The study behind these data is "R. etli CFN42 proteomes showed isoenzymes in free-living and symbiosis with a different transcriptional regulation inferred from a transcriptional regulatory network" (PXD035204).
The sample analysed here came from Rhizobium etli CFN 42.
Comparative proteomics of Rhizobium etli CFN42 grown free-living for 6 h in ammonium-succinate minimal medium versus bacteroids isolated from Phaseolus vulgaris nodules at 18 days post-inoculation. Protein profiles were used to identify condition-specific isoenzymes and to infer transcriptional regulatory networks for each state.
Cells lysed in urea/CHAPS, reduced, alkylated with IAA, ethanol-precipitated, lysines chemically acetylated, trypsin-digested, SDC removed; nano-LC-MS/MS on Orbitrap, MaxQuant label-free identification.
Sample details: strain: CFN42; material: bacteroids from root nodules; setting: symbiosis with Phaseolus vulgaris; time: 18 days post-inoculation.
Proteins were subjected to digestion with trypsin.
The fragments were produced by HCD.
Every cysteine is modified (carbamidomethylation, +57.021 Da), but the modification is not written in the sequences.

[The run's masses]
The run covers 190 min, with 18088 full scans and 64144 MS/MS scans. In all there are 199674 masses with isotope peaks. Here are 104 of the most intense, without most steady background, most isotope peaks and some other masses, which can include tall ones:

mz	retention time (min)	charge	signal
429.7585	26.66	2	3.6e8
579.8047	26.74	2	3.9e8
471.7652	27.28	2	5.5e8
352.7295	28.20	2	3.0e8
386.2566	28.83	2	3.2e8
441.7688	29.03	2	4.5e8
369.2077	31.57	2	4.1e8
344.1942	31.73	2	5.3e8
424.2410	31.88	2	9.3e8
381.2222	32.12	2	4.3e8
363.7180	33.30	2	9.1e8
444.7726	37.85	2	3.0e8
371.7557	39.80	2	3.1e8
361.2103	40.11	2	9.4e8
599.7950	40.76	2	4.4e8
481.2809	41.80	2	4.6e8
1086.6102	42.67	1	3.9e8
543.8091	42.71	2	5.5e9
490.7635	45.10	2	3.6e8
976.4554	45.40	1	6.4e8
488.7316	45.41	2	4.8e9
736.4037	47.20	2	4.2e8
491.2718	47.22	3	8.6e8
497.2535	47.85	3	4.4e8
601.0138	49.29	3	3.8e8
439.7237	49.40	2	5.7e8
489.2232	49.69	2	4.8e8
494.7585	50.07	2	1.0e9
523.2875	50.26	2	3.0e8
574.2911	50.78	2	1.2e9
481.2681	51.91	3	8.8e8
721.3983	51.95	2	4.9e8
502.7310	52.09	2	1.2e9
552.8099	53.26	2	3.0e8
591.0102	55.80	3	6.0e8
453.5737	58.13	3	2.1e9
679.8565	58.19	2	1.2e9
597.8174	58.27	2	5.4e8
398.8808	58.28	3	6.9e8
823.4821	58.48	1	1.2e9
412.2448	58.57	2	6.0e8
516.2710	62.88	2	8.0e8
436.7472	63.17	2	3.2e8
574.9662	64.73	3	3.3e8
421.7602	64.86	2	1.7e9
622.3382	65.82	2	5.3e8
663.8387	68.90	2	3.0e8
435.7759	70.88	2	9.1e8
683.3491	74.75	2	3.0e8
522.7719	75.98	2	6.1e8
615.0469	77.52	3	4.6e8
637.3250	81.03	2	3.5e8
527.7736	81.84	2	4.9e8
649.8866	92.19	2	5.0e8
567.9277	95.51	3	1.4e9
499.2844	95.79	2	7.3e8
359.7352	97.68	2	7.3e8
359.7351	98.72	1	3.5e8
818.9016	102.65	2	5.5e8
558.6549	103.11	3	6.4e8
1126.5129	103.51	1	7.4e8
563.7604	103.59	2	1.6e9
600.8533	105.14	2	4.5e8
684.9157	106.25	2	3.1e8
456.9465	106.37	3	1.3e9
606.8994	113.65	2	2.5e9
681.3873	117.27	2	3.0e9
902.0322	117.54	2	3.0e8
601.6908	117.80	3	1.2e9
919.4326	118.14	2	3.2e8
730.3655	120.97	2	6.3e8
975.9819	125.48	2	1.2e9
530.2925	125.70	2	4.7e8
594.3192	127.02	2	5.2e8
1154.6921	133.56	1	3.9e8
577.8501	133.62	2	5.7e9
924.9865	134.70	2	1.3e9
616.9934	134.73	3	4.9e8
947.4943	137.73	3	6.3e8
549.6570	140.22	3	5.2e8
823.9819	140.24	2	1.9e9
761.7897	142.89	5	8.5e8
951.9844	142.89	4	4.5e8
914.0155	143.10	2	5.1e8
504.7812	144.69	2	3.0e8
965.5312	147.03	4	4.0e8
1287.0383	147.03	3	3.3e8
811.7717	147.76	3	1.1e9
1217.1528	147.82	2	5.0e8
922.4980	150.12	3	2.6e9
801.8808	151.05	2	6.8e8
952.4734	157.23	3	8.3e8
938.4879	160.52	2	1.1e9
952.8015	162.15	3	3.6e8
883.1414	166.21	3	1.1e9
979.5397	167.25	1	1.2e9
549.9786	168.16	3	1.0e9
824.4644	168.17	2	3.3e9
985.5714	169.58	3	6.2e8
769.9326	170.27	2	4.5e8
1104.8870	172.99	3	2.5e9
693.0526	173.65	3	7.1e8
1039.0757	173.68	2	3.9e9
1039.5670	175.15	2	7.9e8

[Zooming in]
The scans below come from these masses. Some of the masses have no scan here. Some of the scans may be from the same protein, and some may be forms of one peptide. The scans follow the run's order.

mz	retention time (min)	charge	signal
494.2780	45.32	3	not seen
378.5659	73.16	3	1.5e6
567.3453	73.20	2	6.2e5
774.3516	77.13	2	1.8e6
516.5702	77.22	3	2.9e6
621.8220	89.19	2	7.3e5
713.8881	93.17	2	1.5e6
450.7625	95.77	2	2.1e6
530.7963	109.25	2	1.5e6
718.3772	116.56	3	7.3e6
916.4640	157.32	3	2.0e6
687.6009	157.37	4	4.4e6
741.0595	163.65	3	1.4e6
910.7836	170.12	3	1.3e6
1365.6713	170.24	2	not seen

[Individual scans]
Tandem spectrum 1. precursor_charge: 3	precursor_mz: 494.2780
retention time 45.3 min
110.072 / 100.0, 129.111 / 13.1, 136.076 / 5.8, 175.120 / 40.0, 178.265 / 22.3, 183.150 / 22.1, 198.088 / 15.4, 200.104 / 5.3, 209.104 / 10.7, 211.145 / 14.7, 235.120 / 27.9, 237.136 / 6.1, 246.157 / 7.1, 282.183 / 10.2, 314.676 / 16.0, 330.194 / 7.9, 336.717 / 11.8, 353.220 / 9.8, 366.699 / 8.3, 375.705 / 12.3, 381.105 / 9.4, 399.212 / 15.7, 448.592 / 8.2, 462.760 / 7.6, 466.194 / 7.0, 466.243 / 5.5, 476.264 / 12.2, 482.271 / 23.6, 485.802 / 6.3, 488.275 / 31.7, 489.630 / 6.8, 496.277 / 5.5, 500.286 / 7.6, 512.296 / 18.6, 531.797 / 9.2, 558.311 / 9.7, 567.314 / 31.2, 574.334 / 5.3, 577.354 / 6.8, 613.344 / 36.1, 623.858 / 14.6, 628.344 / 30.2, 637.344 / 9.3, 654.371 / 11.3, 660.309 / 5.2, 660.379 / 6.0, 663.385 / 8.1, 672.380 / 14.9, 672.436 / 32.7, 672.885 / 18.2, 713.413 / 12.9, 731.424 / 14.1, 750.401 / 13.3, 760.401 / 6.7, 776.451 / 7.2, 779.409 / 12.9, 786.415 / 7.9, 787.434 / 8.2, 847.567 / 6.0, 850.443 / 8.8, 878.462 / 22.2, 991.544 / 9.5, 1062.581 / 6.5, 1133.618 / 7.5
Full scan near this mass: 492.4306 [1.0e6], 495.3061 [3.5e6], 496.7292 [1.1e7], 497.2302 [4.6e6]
Rank 1: HPLAALGAHTISHR, 99%
Source protein: Chitooligosaccharide deacetylase (RHE_CH00942, Q2KBN3)
Assignments: 110.072 is Imm-H, 175.120 is y1, 183.150 is int. PL-CO, 209.104 is int. AH, 211.145 is int. PL, 235.120 is b2, 282.183 is int. PLA, 330.194 is b3-H2O, 353.220 is int. PLAA, 366.699 is y6-H2O(2+), 375.705 is y6(2+), 399.212 is y3, 448.592 is y13(3+), 476.264 is b10-H2O(2+), 488.275 is p-H2O(3+), 496.277 is y9(2+), 512.296 is y4, 531.797 is y10(2+), 558.311 is y11-H2O(2+), 567.314 is y11(2+), 613.344 is y5, 623.858 is y12(2+), 660.379 is b7, 663.385 is y13-H2O(2+), 672.380 is y13(2+), 672.885 is y13(2+) M+1, 713.413 is b8-H2O, 731.424 is b8, 750.401 is y6, 878.462 is y8, 991.544 is y9, 1062.581 is y10, 1133.618 is y11

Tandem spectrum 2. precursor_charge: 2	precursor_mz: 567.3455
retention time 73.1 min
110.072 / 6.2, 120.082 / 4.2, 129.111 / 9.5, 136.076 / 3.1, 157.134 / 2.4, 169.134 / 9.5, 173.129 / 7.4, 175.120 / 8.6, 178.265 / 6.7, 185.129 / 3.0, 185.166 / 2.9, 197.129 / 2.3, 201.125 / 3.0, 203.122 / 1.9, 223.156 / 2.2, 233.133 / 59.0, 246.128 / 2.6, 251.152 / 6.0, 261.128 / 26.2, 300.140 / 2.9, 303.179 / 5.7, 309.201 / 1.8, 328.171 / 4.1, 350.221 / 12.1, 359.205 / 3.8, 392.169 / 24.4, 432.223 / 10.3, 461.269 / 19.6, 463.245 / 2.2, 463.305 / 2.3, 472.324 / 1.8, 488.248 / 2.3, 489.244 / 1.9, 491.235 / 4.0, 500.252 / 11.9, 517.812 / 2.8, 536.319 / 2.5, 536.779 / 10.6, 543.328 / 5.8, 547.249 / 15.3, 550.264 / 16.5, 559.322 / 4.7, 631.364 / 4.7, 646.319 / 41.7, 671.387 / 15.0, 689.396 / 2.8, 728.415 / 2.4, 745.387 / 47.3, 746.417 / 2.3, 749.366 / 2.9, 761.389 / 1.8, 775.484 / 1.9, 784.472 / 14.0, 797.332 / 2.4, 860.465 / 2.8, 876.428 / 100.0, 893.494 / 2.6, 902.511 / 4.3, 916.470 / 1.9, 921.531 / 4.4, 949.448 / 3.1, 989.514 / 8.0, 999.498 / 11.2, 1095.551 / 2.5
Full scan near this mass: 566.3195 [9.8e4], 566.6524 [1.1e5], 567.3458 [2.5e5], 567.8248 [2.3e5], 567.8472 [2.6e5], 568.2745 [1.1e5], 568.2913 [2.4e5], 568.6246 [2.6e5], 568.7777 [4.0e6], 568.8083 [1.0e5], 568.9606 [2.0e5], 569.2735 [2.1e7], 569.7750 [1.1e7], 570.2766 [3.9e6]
Rank 1: VLHLQALPSR, 99%
Source protein: Probable ABC transporter protein, ATP-binding and permease domains (RHE_CH04032, Q2K310)
Assignments: 110.072 is Imm-H, 175.120 is y1, 185.166 is a2, 350.221 is b3, 359.205 is y3, 461.269 is y8(2+), 463.305 is b4, 517.812 is y9(2+), 543.328 is y5, 671.387 is y6, 775.484 is b7, 784.472 is y7, 921.531 is y8

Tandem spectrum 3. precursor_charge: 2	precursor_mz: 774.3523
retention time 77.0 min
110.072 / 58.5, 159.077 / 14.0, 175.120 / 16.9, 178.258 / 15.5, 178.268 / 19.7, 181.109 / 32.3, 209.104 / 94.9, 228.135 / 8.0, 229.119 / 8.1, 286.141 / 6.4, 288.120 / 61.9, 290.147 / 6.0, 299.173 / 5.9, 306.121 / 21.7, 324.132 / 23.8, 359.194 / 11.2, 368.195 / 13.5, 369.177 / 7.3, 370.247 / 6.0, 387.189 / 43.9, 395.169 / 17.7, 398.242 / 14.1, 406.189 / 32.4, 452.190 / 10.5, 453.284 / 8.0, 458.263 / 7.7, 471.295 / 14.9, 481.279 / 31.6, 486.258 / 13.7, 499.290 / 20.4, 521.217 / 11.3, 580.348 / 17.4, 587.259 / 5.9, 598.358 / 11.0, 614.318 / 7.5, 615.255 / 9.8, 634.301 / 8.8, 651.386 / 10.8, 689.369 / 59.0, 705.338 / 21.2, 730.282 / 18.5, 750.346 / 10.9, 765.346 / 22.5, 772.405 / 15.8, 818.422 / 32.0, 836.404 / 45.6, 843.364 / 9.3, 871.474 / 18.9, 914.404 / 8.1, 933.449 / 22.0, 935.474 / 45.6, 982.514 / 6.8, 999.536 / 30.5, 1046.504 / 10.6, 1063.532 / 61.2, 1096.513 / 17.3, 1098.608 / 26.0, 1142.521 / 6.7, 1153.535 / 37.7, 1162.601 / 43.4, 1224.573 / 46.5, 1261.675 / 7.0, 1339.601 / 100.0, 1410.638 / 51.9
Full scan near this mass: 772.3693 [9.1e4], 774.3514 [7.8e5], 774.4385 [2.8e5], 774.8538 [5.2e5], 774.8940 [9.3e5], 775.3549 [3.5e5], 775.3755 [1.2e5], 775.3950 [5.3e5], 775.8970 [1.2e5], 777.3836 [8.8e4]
Rank 1: HADAGYDIAIDCAR, 50%; or HADAGYDIALDCAR, 50%
Leucine and isoleucine cannot be told apart here.
Source protein: Urocanate hydratase (hutUe, Q2K063)
Assignments, assuming the first: 110.072 is Imm-H, 175.120 is y1, 181.109 is a2, 209.104 is b2, 229.119 is int. DI, 306.121 is b3-H2O, 324.132 is b3, 395.169 is b4, 406.189 is y3, 452.190 is b5, 521.217 is y4, 587.259 is a6, 615.255 is b6, 634.301 is y5, 705.338 is y6, 730.282 is b7, 765.346 is p-H2O(2+), 818.422 is y7, 843.364 is b8, 914.404 is b9, 933.449 is y8, 1096.513 is y9, 1142.521 is b11, 1153.535 is y10, 1224.573 is y11, 1339.601 is y12, 1410.638 is y13

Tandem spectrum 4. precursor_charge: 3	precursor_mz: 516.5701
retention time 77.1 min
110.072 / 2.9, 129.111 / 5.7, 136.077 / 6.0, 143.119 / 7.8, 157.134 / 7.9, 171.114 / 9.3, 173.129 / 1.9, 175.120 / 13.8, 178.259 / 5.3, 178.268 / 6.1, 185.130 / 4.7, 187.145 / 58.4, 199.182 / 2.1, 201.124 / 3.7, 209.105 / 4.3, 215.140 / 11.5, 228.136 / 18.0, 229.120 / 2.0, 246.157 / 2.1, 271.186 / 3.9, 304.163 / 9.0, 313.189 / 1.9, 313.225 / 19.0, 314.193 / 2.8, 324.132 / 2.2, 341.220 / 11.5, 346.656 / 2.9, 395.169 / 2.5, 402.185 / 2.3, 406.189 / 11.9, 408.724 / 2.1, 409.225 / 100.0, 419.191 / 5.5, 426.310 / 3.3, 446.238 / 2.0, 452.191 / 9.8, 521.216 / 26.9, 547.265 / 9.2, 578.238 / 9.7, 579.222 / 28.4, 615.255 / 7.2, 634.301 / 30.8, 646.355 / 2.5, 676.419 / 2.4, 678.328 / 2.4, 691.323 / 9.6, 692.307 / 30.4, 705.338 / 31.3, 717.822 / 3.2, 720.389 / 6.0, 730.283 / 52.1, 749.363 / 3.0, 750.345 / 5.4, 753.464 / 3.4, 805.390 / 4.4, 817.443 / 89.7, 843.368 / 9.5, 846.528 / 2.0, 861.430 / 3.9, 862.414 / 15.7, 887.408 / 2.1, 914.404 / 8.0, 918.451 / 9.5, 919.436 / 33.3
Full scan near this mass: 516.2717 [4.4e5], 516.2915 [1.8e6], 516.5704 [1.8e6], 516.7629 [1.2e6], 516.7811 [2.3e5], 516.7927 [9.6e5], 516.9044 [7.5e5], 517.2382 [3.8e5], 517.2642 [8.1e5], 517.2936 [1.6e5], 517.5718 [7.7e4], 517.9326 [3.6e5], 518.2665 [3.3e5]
Rank 1: HADAGYDIAIDCAR, 50%; or HADAGYDIALDCAR, 50%
Leucine and isoleucine cannot be told apart here.
Source protein: Urocanate hydratase (hutUe, Q2K063)
Assignments, assuming the first: 110.072 is Imm-H, 136.077 is Imm-Y, 175.120 is y1, 209.105 is b2, 246.157 is y2, 324.132 is b3, 395.169 is b4, 406.189 is y3, 452.191 is b5, 521.216 is y4, 615.255 is b6, 634.301 is y5, 705.338 is y6, 730.283 is b7, 843.368 is b8, 914.404 is b9

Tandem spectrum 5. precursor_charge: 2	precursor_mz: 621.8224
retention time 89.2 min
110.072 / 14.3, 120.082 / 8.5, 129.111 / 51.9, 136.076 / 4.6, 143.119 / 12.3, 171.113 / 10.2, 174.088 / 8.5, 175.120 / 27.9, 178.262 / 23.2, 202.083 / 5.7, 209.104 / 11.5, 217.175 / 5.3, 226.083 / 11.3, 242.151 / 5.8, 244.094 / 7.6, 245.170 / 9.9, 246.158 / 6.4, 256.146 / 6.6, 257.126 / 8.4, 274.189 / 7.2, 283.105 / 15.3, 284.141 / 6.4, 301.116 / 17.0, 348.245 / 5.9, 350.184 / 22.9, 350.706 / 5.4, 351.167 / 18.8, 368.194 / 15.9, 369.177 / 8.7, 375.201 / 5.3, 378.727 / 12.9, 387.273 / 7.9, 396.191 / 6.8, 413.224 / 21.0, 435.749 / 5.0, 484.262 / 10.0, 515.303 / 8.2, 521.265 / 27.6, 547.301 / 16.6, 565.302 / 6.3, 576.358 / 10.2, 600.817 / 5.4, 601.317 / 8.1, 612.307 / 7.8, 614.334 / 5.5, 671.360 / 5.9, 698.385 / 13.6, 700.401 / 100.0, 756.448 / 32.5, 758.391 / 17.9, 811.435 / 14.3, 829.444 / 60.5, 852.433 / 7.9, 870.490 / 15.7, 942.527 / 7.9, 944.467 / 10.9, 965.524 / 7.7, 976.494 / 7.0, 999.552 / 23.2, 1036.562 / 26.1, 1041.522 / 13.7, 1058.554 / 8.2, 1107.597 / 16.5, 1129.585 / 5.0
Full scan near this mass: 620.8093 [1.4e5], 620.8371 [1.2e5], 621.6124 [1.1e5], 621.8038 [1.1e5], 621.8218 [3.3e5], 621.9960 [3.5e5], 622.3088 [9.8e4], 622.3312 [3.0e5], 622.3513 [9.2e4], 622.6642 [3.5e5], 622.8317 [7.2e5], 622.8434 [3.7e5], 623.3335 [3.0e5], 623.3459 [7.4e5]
Rank 1: ENGIEPTDIVR, 99%
Source protein: Chitooligosaccharide deacetylase (RHE_CH00942, Q2KBN3)
Assignments: 175.120 is y1, 226.083 is b2-H2O, 244.094 is b2, 274.189 is y2, 283.105 is b3-H2O, 301.116 is b3, 350.706 is y6(2+), 387.273 is y3, 396.191 is b4-H2O, 700.401 is y6, 811.435 is y7-H2O, 829.444 is y7, 942.527 is y8, 999.552 is y9

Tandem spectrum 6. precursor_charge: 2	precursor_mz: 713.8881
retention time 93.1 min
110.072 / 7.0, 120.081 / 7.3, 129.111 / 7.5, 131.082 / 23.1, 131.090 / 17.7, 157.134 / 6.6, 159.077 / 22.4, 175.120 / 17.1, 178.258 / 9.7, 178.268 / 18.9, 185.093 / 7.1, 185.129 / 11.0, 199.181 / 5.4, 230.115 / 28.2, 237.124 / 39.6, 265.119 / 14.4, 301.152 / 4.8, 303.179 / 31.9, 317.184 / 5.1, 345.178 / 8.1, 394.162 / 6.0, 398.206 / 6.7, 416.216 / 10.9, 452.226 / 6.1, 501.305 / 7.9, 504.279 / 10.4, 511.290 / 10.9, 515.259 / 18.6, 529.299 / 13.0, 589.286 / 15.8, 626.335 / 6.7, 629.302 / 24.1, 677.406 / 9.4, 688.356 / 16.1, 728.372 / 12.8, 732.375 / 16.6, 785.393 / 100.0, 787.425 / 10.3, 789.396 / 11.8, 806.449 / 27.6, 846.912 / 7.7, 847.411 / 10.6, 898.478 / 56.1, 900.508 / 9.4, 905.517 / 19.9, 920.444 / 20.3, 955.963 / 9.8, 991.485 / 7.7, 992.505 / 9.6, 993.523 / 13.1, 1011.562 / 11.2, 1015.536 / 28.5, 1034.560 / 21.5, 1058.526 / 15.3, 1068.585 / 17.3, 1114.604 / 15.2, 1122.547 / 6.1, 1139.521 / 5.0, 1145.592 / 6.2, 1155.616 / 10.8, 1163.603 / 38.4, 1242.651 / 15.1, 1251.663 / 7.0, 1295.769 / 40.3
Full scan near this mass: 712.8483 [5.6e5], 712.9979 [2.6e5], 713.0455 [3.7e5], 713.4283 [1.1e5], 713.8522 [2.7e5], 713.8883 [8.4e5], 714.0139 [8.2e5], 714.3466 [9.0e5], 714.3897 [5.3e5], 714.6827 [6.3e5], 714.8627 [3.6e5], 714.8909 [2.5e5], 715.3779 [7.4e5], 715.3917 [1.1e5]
Rank 1: LASSGLIGVNPDQR, 99%
Source protein: Probable ABC transporter protein, ATP-binding and permease domains (RHE_CH04032, Q2K310)
Assignments: 157.134 is a2, 175.120 is y1, 185.129 is b2, 303.179 is y2, 345.178 is int. SSGL, 398.206 is b5-H2O, 416.216 is b5, 501.305 is a6, 511.290 is b6-H2O, 515.259 is y4, 529.299 is b6, 629.302 is y5, 728.372 is y6, 785.393 is y7, 898.478 is y8, 1011.562 is y9, 1068.585 is y10, 1155.616 is y11, 1242.651 is y12
Further peaks fit a co-eluting peptide: SAAAFDNPDHVDIVVHNYR, charge 3, m/z 714.01; its peaks: 159.077 is b2, 230.115 is b3, 301.152 is b4, 452.226 is y3, 589.286 is y4, 688.356 is y5, 787.425 is y6, 900.508 is y7, 1015.536 is y8, 1114.604 is y9, 1251.663 is y10

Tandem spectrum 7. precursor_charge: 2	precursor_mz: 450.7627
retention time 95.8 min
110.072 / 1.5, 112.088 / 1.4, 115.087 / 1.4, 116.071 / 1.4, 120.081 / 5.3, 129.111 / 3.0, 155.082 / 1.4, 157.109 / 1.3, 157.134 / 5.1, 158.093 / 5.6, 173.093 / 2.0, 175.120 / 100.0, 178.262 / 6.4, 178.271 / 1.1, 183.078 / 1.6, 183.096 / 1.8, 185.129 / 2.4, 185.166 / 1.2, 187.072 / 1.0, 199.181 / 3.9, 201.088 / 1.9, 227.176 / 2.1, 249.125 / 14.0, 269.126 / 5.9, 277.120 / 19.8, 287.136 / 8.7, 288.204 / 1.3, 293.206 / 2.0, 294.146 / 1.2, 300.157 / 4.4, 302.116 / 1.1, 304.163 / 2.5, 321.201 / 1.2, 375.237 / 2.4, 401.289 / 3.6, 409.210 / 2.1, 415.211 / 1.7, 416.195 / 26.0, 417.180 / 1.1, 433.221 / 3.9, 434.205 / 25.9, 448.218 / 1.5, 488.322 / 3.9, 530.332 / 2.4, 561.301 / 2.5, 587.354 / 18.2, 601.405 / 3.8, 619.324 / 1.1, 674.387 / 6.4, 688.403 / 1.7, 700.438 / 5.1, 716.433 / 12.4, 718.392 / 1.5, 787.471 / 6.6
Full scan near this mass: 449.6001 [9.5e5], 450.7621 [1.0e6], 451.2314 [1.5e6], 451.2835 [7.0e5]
Rank 1: EAIGELLR, 95%
Source protein: Thermolabile glutaminase (glsA, O87405)
Assignments: 112.088 is Imm-R-NH3, 157.109 is y1-H2O, 157.134 is int. AI-CO, 158.093 is y1-NH3, 173.093 is a2, 175.120 is y1, 183.078 is b2-H2O, 185.129 is int. AI, 187.072 is int. GE, 199.181 is int. LL-CO, 201.088 is b2, 227.176 is int. LL, 288.204 is y2, 300.157 is int. IGE, 401.289 is y3, 530.332 is y4, 587.354 is y5, 700.438 is y6

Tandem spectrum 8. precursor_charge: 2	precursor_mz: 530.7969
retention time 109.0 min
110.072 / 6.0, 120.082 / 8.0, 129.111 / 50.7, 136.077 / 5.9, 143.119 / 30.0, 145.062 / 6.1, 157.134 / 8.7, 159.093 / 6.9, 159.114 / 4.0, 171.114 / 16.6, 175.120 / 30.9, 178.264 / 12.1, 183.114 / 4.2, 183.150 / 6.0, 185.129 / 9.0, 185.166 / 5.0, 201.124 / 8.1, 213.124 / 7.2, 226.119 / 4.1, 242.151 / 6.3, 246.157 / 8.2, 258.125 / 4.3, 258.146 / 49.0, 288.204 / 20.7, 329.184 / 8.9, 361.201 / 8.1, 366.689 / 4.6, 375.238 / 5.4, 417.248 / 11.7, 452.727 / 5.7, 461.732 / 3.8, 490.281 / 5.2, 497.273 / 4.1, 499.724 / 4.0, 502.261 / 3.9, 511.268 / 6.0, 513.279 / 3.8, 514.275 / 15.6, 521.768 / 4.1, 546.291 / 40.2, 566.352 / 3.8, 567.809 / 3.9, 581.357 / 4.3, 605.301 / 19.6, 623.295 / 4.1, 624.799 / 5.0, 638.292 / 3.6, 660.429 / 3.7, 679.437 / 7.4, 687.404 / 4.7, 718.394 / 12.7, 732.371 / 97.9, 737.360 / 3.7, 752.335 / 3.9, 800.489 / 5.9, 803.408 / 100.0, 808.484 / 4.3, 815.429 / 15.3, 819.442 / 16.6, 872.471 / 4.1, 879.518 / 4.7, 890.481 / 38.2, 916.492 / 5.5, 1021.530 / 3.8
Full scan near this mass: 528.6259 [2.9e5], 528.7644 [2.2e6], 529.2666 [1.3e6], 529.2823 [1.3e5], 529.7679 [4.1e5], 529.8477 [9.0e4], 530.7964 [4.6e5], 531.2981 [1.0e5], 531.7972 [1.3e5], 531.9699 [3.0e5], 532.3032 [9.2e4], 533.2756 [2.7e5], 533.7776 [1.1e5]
Rank 1: AVATLDMLAR, 99%
Source protein: Chitooligosaccharide deacetylase (RHE_CH00942, Q2KBN3)
Assignments: 143.119 is a2, 171.114 is b2, 175.120 is y1, 242.151 is b3, 246.157 is y2, 490.281 is y4, 718.394 is y6, 815.429 is b8, 819.442 is y7, 872.471 is y8-H2O, 890.481 is y8

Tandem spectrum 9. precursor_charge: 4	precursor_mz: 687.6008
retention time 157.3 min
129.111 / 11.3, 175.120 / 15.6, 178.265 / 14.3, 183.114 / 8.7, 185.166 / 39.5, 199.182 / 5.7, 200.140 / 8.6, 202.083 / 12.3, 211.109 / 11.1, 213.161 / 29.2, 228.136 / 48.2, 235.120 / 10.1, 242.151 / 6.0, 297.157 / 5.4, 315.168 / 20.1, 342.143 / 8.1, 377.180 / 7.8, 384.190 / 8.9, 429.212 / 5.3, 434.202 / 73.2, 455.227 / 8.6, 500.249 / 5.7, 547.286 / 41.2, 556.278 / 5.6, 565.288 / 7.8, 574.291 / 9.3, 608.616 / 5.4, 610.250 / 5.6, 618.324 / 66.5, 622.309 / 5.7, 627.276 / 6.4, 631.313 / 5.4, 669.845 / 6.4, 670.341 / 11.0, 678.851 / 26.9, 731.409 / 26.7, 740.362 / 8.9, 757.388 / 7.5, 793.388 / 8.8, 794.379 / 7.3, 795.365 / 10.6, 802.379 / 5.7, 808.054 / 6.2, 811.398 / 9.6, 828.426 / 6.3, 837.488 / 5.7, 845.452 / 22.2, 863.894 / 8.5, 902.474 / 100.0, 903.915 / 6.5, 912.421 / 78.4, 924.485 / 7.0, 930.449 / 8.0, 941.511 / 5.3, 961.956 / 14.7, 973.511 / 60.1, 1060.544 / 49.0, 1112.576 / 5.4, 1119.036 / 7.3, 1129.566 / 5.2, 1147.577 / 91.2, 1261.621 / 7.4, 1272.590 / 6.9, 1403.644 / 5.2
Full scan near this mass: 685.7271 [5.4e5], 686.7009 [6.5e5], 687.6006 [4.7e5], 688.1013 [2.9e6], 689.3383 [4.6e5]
Rank 1: VLIANSNLVPHWATWDHFNELDR, 99%
Source protein: Urocanate hydratase (hutUe, Q2K063)
Assignments: 175.120 is y1, 185.166 is a2, 213.161 is b2, 297.157 is int. SNL-H2O, 315.168 is int. SNL, 429.212 is int. NSNL, 608.616 is y14(3+), 793.388 is y6, 795.365 is y12(2+), 808.054 is y20(3+), 863.894 is y13(2+), 903.915 is y14-NH3(2+), 912.421 is y14(2+), 930.449 is y7, 961.956 is y15(2+), 1119.036 is y18(2+), 1403.644 is y11

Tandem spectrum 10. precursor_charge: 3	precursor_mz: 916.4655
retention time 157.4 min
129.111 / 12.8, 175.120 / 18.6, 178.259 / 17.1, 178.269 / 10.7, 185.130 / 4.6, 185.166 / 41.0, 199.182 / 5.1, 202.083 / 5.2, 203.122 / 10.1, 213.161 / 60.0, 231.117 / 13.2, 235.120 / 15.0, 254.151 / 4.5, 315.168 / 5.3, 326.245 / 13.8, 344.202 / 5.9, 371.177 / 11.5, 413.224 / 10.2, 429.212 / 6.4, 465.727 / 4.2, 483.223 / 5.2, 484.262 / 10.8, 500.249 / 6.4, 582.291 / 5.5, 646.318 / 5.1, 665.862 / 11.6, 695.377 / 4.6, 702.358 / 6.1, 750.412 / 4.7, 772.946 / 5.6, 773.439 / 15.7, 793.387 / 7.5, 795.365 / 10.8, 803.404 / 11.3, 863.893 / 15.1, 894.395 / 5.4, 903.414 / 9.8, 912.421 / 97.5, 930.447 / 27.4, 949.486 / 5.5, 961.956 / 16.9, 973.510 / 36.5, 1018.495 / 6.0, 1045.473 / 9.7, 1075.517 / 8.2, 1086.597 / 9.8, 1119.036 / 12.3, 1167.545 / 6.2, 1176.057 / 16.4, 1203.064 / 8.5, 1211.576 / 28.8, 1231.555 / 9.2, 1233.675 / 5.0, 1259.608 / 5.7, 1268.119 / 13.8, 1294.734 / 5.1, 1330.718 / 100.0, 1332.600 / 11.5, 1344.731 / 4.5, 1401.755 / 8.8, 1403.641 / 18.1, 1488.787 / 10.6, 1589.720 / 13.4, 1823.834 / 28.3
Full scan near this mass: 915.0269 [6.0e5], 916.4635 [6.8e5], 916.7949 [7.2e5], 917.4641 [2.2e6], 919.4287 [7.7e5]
Same neutral mass as scan 9, in a different charge state and at about the same time. Shared peaks include scan 9's y6, y7, y11, y12(2+), y13(2+), y14(2+), y15(2+) and y18(2+).
Rank 1: VLIANSNLVPHWATWDHFNELDR, 99%
Source protein: Urocanate hydratase (hutUe, Q2K063)
Assignments: 175.120 is y1, 185.130 is int. IA, 185.166 is a2, 202.083 is int. NS, 213.161 is b2, 235.120 is int. PH, 315.168 is int. SNL, 326.245 is b3, 429.212 is int. NSNL, 465.727 is y7(2+), 646.318 is y5, 695.377 is b7-NH3, 750.412 is b14-NH3(2+), 793.387 is y6, 795.365 is y12(2+), 863.893 is y13(2+), 903.414 is y14-H2O(2+), 912.421 is y14(2+), 930.447 is y7, 961.956 is y15(2+), 1018.495 is y16(2+), 1045.473 is y8, 1075.517 is y17(2+), 1119.036 is y18(2+), 1167.545 is y19-NH3(2+), 1176.057 is y19(2+), 1203.064 is y20-NH3(2+), 1211.576 is y20(2+), 1231.555 is y9, 1259.608 is y21-NH3(2+), 1268.119 is y21(2+), 1332.600 is y10, 1403.641 is y11, 1589.720 is y12, 1823.834 is y14
Further peaks fit a co-eluting peptide: MVLSAPFIGLTGQSASPR, charge 2, m/z 916.49; its peaks: 231.117 is b2, 344.202 is b3, 702.358 is y7, 803.404 is y8, 973.510 is y10, 1086.597 is y11, 1330.718 is y13, 1401.755 is y14, 1488.787 is y15

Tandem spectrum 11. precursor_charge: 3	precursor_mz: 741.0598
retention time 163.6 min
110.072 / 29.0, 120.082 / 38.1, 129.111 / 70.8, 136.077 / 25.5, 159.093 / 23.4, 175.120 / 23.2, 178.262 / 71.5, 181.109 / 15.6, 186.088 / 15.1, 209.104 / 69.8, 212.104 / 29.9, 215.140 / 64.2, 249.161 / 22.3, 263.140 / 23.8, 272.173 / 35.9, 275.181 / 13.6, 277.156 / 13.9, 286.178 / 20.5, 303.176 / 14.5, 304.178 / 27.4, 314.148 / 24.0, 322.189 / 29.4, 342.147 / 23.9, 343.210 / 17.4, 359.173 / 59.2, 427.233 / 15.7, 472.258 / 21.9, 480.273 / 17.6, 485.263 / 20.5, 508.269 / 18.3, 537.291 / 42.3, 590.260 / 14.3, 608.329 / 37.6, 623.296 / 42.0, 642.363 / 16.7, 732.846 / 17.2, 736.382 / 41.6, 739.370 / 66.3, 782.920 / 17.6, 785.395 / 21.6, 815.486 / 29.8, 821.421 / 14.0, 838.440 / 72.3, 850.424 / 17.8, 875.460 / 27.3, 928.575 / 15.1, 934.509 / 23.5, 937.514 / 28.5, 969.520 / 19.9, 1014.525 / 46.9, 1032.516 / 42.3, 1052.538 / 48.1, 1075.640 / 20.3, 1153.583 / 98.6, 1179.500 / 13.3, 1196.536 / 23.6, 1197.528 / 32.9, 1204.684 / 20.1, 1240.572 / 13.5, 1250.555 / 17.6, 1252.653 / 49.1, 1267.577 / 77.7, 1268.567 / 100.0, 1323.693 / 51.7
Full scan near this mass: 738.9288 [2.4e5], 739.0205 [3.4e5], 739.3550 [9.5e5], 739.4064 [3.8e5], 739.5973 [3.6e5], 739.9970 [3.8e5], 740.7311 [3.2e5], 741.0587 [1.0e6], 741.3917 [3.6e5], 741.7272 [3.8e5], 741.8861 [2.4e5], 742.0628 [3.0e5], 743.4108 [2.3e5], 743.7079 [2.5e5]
Rank 1: NPFINAGAIAVTDVVMAGHAPR, 99%
Source protein: Thermolabile glutaminase (glsA, O87405)
Assignments: 110.072 is Imm-H, 120.082 is Imm-F, 175.120 is y1, 181.109 is int. HA-CO, 186.088 is int. NA, 209.104 is int. HA, 212.104 is b2, 272.173 is y2, 314.148 is int. NAGA, 342.147 is b3-NH3, 343.210 is y3, 359.173 is b3, 472.258 is b4, 480.273 is y4, 537.291 is y5, 608.329 is y6, 739.370 is y7, 782.920 is y16(2+), 785.395 is b8, 838.440 is y8, 875.460 is y18(2+), 937.514 is y9, 969.520 is b10, 1052.538 is y10, 1153.583 is y11, 1252.653 is y12, 1323.693 is y13

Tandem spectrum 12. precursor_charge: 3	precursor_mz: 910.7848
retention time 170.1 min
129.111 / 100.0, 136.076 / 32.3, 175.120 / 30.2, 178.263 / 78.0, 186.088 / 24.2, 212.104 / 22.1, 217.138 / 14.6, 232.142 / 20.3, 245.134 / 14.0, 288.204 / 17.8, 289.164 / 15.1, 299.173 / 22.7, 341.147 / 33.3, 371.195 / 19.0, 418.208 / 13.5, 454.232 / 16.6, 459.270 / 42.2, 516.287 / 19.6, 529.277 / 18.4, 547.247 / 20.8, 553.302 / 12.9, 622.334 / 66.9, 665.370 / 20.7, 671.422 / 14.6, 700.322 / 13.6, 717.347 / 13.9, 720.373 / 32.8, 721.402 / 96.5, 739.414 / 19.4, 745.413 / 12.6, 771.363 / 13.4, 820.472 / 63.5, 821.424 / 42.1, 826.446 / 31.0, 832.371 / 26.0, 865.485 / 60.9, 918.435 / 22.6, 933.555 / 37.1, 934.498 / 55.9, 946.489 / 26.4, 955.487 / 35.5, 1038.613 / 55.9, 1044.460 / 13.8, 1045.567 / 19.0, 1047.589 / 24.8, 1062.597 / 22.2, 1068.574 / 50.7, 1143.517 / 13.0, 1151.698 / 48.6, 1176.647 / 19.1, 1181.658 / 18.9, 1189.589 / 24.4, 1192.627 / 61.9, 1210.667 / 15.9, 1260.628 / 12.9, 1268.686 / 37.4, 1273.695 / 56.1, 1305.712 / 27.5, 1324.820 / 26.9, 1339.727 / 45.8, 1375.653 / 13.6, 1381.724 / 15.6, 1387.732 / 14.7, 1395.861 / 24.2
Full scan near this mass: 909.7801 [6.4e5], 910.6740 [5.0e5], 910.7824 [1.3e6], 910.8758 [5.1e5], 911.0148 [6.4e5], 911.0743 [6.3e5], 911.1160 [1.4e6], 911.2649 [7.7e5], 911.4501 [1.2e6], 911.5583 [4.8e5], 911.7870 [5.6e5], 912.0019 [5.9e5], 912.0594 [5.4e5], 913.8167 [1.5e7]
Rank 1: MLMNNLDPDVAENPNELVVYGGIGR, 99%
Source protein: Urocanate hydratase (hutUe, Q2K063)
Assignments: 136.076 is Imm-Y, 175.120 is y1, 217.138 is a2, 232.142 is y2, 245.134 is b2, 341.147 is int. ENP, 454.232 is int. PNEL, 459.270 is y5, 553.302 is int. PNELV, 622.334 is y6, 700.322 is b6-NH3, 717.347 is b6, 721.402 is y7, 820.472 is y8, 832.371 is b7, 933.555 is y9, 1044.460 is b9, 1045.567 is y10-NH3, 1062.597 is y10, 1143.517 is b10, 1176.647 is y11, 1273.695 is y12, 1387.732 is y13

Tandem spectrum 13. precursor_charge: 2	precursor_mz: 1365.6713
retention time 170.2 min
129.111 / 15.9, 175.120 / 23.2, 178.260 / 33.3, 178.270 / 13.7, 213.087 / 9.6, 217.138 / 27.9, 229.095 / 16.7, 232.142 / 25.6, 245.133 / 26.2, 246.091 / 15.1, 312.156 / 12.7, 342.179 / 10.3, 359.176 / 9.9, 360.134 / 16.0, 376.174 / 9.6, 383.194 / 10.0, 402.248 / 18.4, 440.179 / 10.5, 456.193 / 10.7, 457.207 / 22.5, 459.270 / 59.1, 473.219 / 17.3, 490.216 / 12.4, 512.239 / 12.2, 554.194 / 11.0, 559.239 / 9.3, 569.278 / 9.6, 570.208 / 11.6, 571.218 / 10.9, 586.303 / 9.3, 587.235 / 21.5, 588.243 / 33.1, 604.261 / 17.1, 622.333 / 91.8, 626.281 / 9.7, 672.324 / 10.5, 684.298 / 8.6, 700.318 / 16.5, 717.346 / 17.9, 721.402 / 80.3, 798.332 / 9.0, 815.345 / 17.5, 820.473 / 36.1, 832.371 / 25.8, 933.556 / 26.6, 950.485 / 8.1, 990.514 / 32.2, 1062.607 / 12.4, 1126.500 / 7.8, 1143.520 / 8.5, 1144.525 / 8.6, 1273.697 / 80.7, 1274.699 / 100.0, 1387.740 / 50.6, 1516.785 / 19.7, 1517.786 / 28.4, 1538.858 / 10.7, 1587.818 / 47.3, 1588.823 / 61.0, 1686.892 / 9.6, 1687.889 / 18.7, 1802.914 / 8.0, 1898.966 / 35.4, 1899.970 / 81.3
The same neutral mass as scan 12, at another charge and at about the same time. The peaks in common include scan 12's y5, y6, y7, y8, y9, y10, y12 and y13.
Rank 1: MLMNNLDPDVAENPNELVVYGGIGR, 99%
Source protein: Urocanate hydratase (hutUe, Q2K063)
Assignments: 175.120 is y1, 213.087 is int. DP, 217.138 is a2, 229.095 is int. NN, 232.142 is y2, 245.133 is b2, 246.091 is int. MN, 312.156 is int. PDV, 342.179 is int. NNL, 359.176 is int. LMN, 360.134 is int. MNN, 376.174 is b3, 383.194 is int. PDVA, 402.248 is y4, 457.207 is int. NNLD, 459.270 is y5, 473.219 is int. LMNN, 490.216 is b4, 512.239 is int. PDVAE, 587.235 is b5-NH3, 604.261 is b5, 622.333 is y6, 626.281 is int. PDVAEN, 700.318 is b6-NH3, 717.346 is b6, 721.402 is y7, 815.345 is b7-NH3, 820.473 is y8, 832.371 is b7, 933.556 is y9, 1062.607 is y10, 1126.500 is b10-NH3, 1143.520 is b10, 1144.525 is b10 M+1, 1273.697 is y12, 1274.699 is y12 M+1, 1387.740 is y13, 1516.785 is y14, 1517.786 is y14 M+1, 1587.818 is y15, 1588.823 is y15 M+1, 1686.892 is y16, 1687.889 is y16 M+1, 1898.966 is y18

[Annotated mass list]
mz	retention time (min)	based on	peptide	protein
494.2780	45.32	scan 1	HPLAALGAHTISHR	Chitooligosaccharide deacetylase (Q2KBN3)
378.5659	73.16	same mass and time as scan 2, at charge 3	VLHLQALPSR	Probable ABC transporter protein, ATP-binding and permease domains (Q2K310)
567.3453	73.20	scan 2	VLHLQALPSR	Probable ABC transporter protein, ATP-binding and permease domains (Q2K310)
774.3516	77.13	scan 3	HADAGYDIAIDCAR (I or L uncertain)	hutUe
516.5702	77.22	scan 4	HADAGYDIAIDCAR (I or L uncertain)	hutUe
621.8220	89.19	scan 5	ENGIEPTDIVR	Chitooligosaccharide deacetylase (Q2KBN3)
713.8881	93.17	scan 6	LASSGLIGVNPDQR	Probable ABC transporter protein, ATP-binding and permease domains (Q2K310)
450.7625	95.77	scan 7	EAIGELLR	glsA
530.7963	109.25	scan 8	AVATLDMLAR	Chitooligosaccharide deacetylase (Q2KBN3)
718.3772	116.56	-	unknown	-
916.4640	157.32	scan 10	VLIANSNLVPHWATWDHFNELDR	hutUe
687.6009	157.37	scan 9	VLIANSNLVPHWATWDHFNELDR	hutUe
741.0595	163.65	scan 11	NPFINAGAIAVTDVVMAGHAPR	glsA
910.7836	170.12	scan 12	MLMNNLDPDVAENPNELVVYGGIGR	hutUe
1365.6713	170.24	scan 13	MLMNNLDPDVAENPNELVVYGGIGR	hutUe

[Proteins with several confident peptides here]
- Scans 1, 5 and 8: 3 peptides of Chitooligosaccharide deacetylase (RHE_CH00942, Q2KBN3). These scans cover residues 165-185 and 200-213 of its 316 residues.
- Scans 2 and 6: 2 peptides of Probable ABC transporter protein, ATP-binding and permease domains (RHE_CH04032, Q2K310). These scans cover residues 136-149 and 582-591 of its 618 residues.
- Scans 3, 4, 9, 10, 12 and 13: 3 peptides of Urocanate hydratase (hutUe, Q2K063). These scans cover residues 32-56, 100-122 and 532-545 of its 557 residues.
- Scans 7 and 11: 2 peptides of Thermolabile glutaminase (glsA, O87405). These scans cover residues 110-139 of its 309 residues.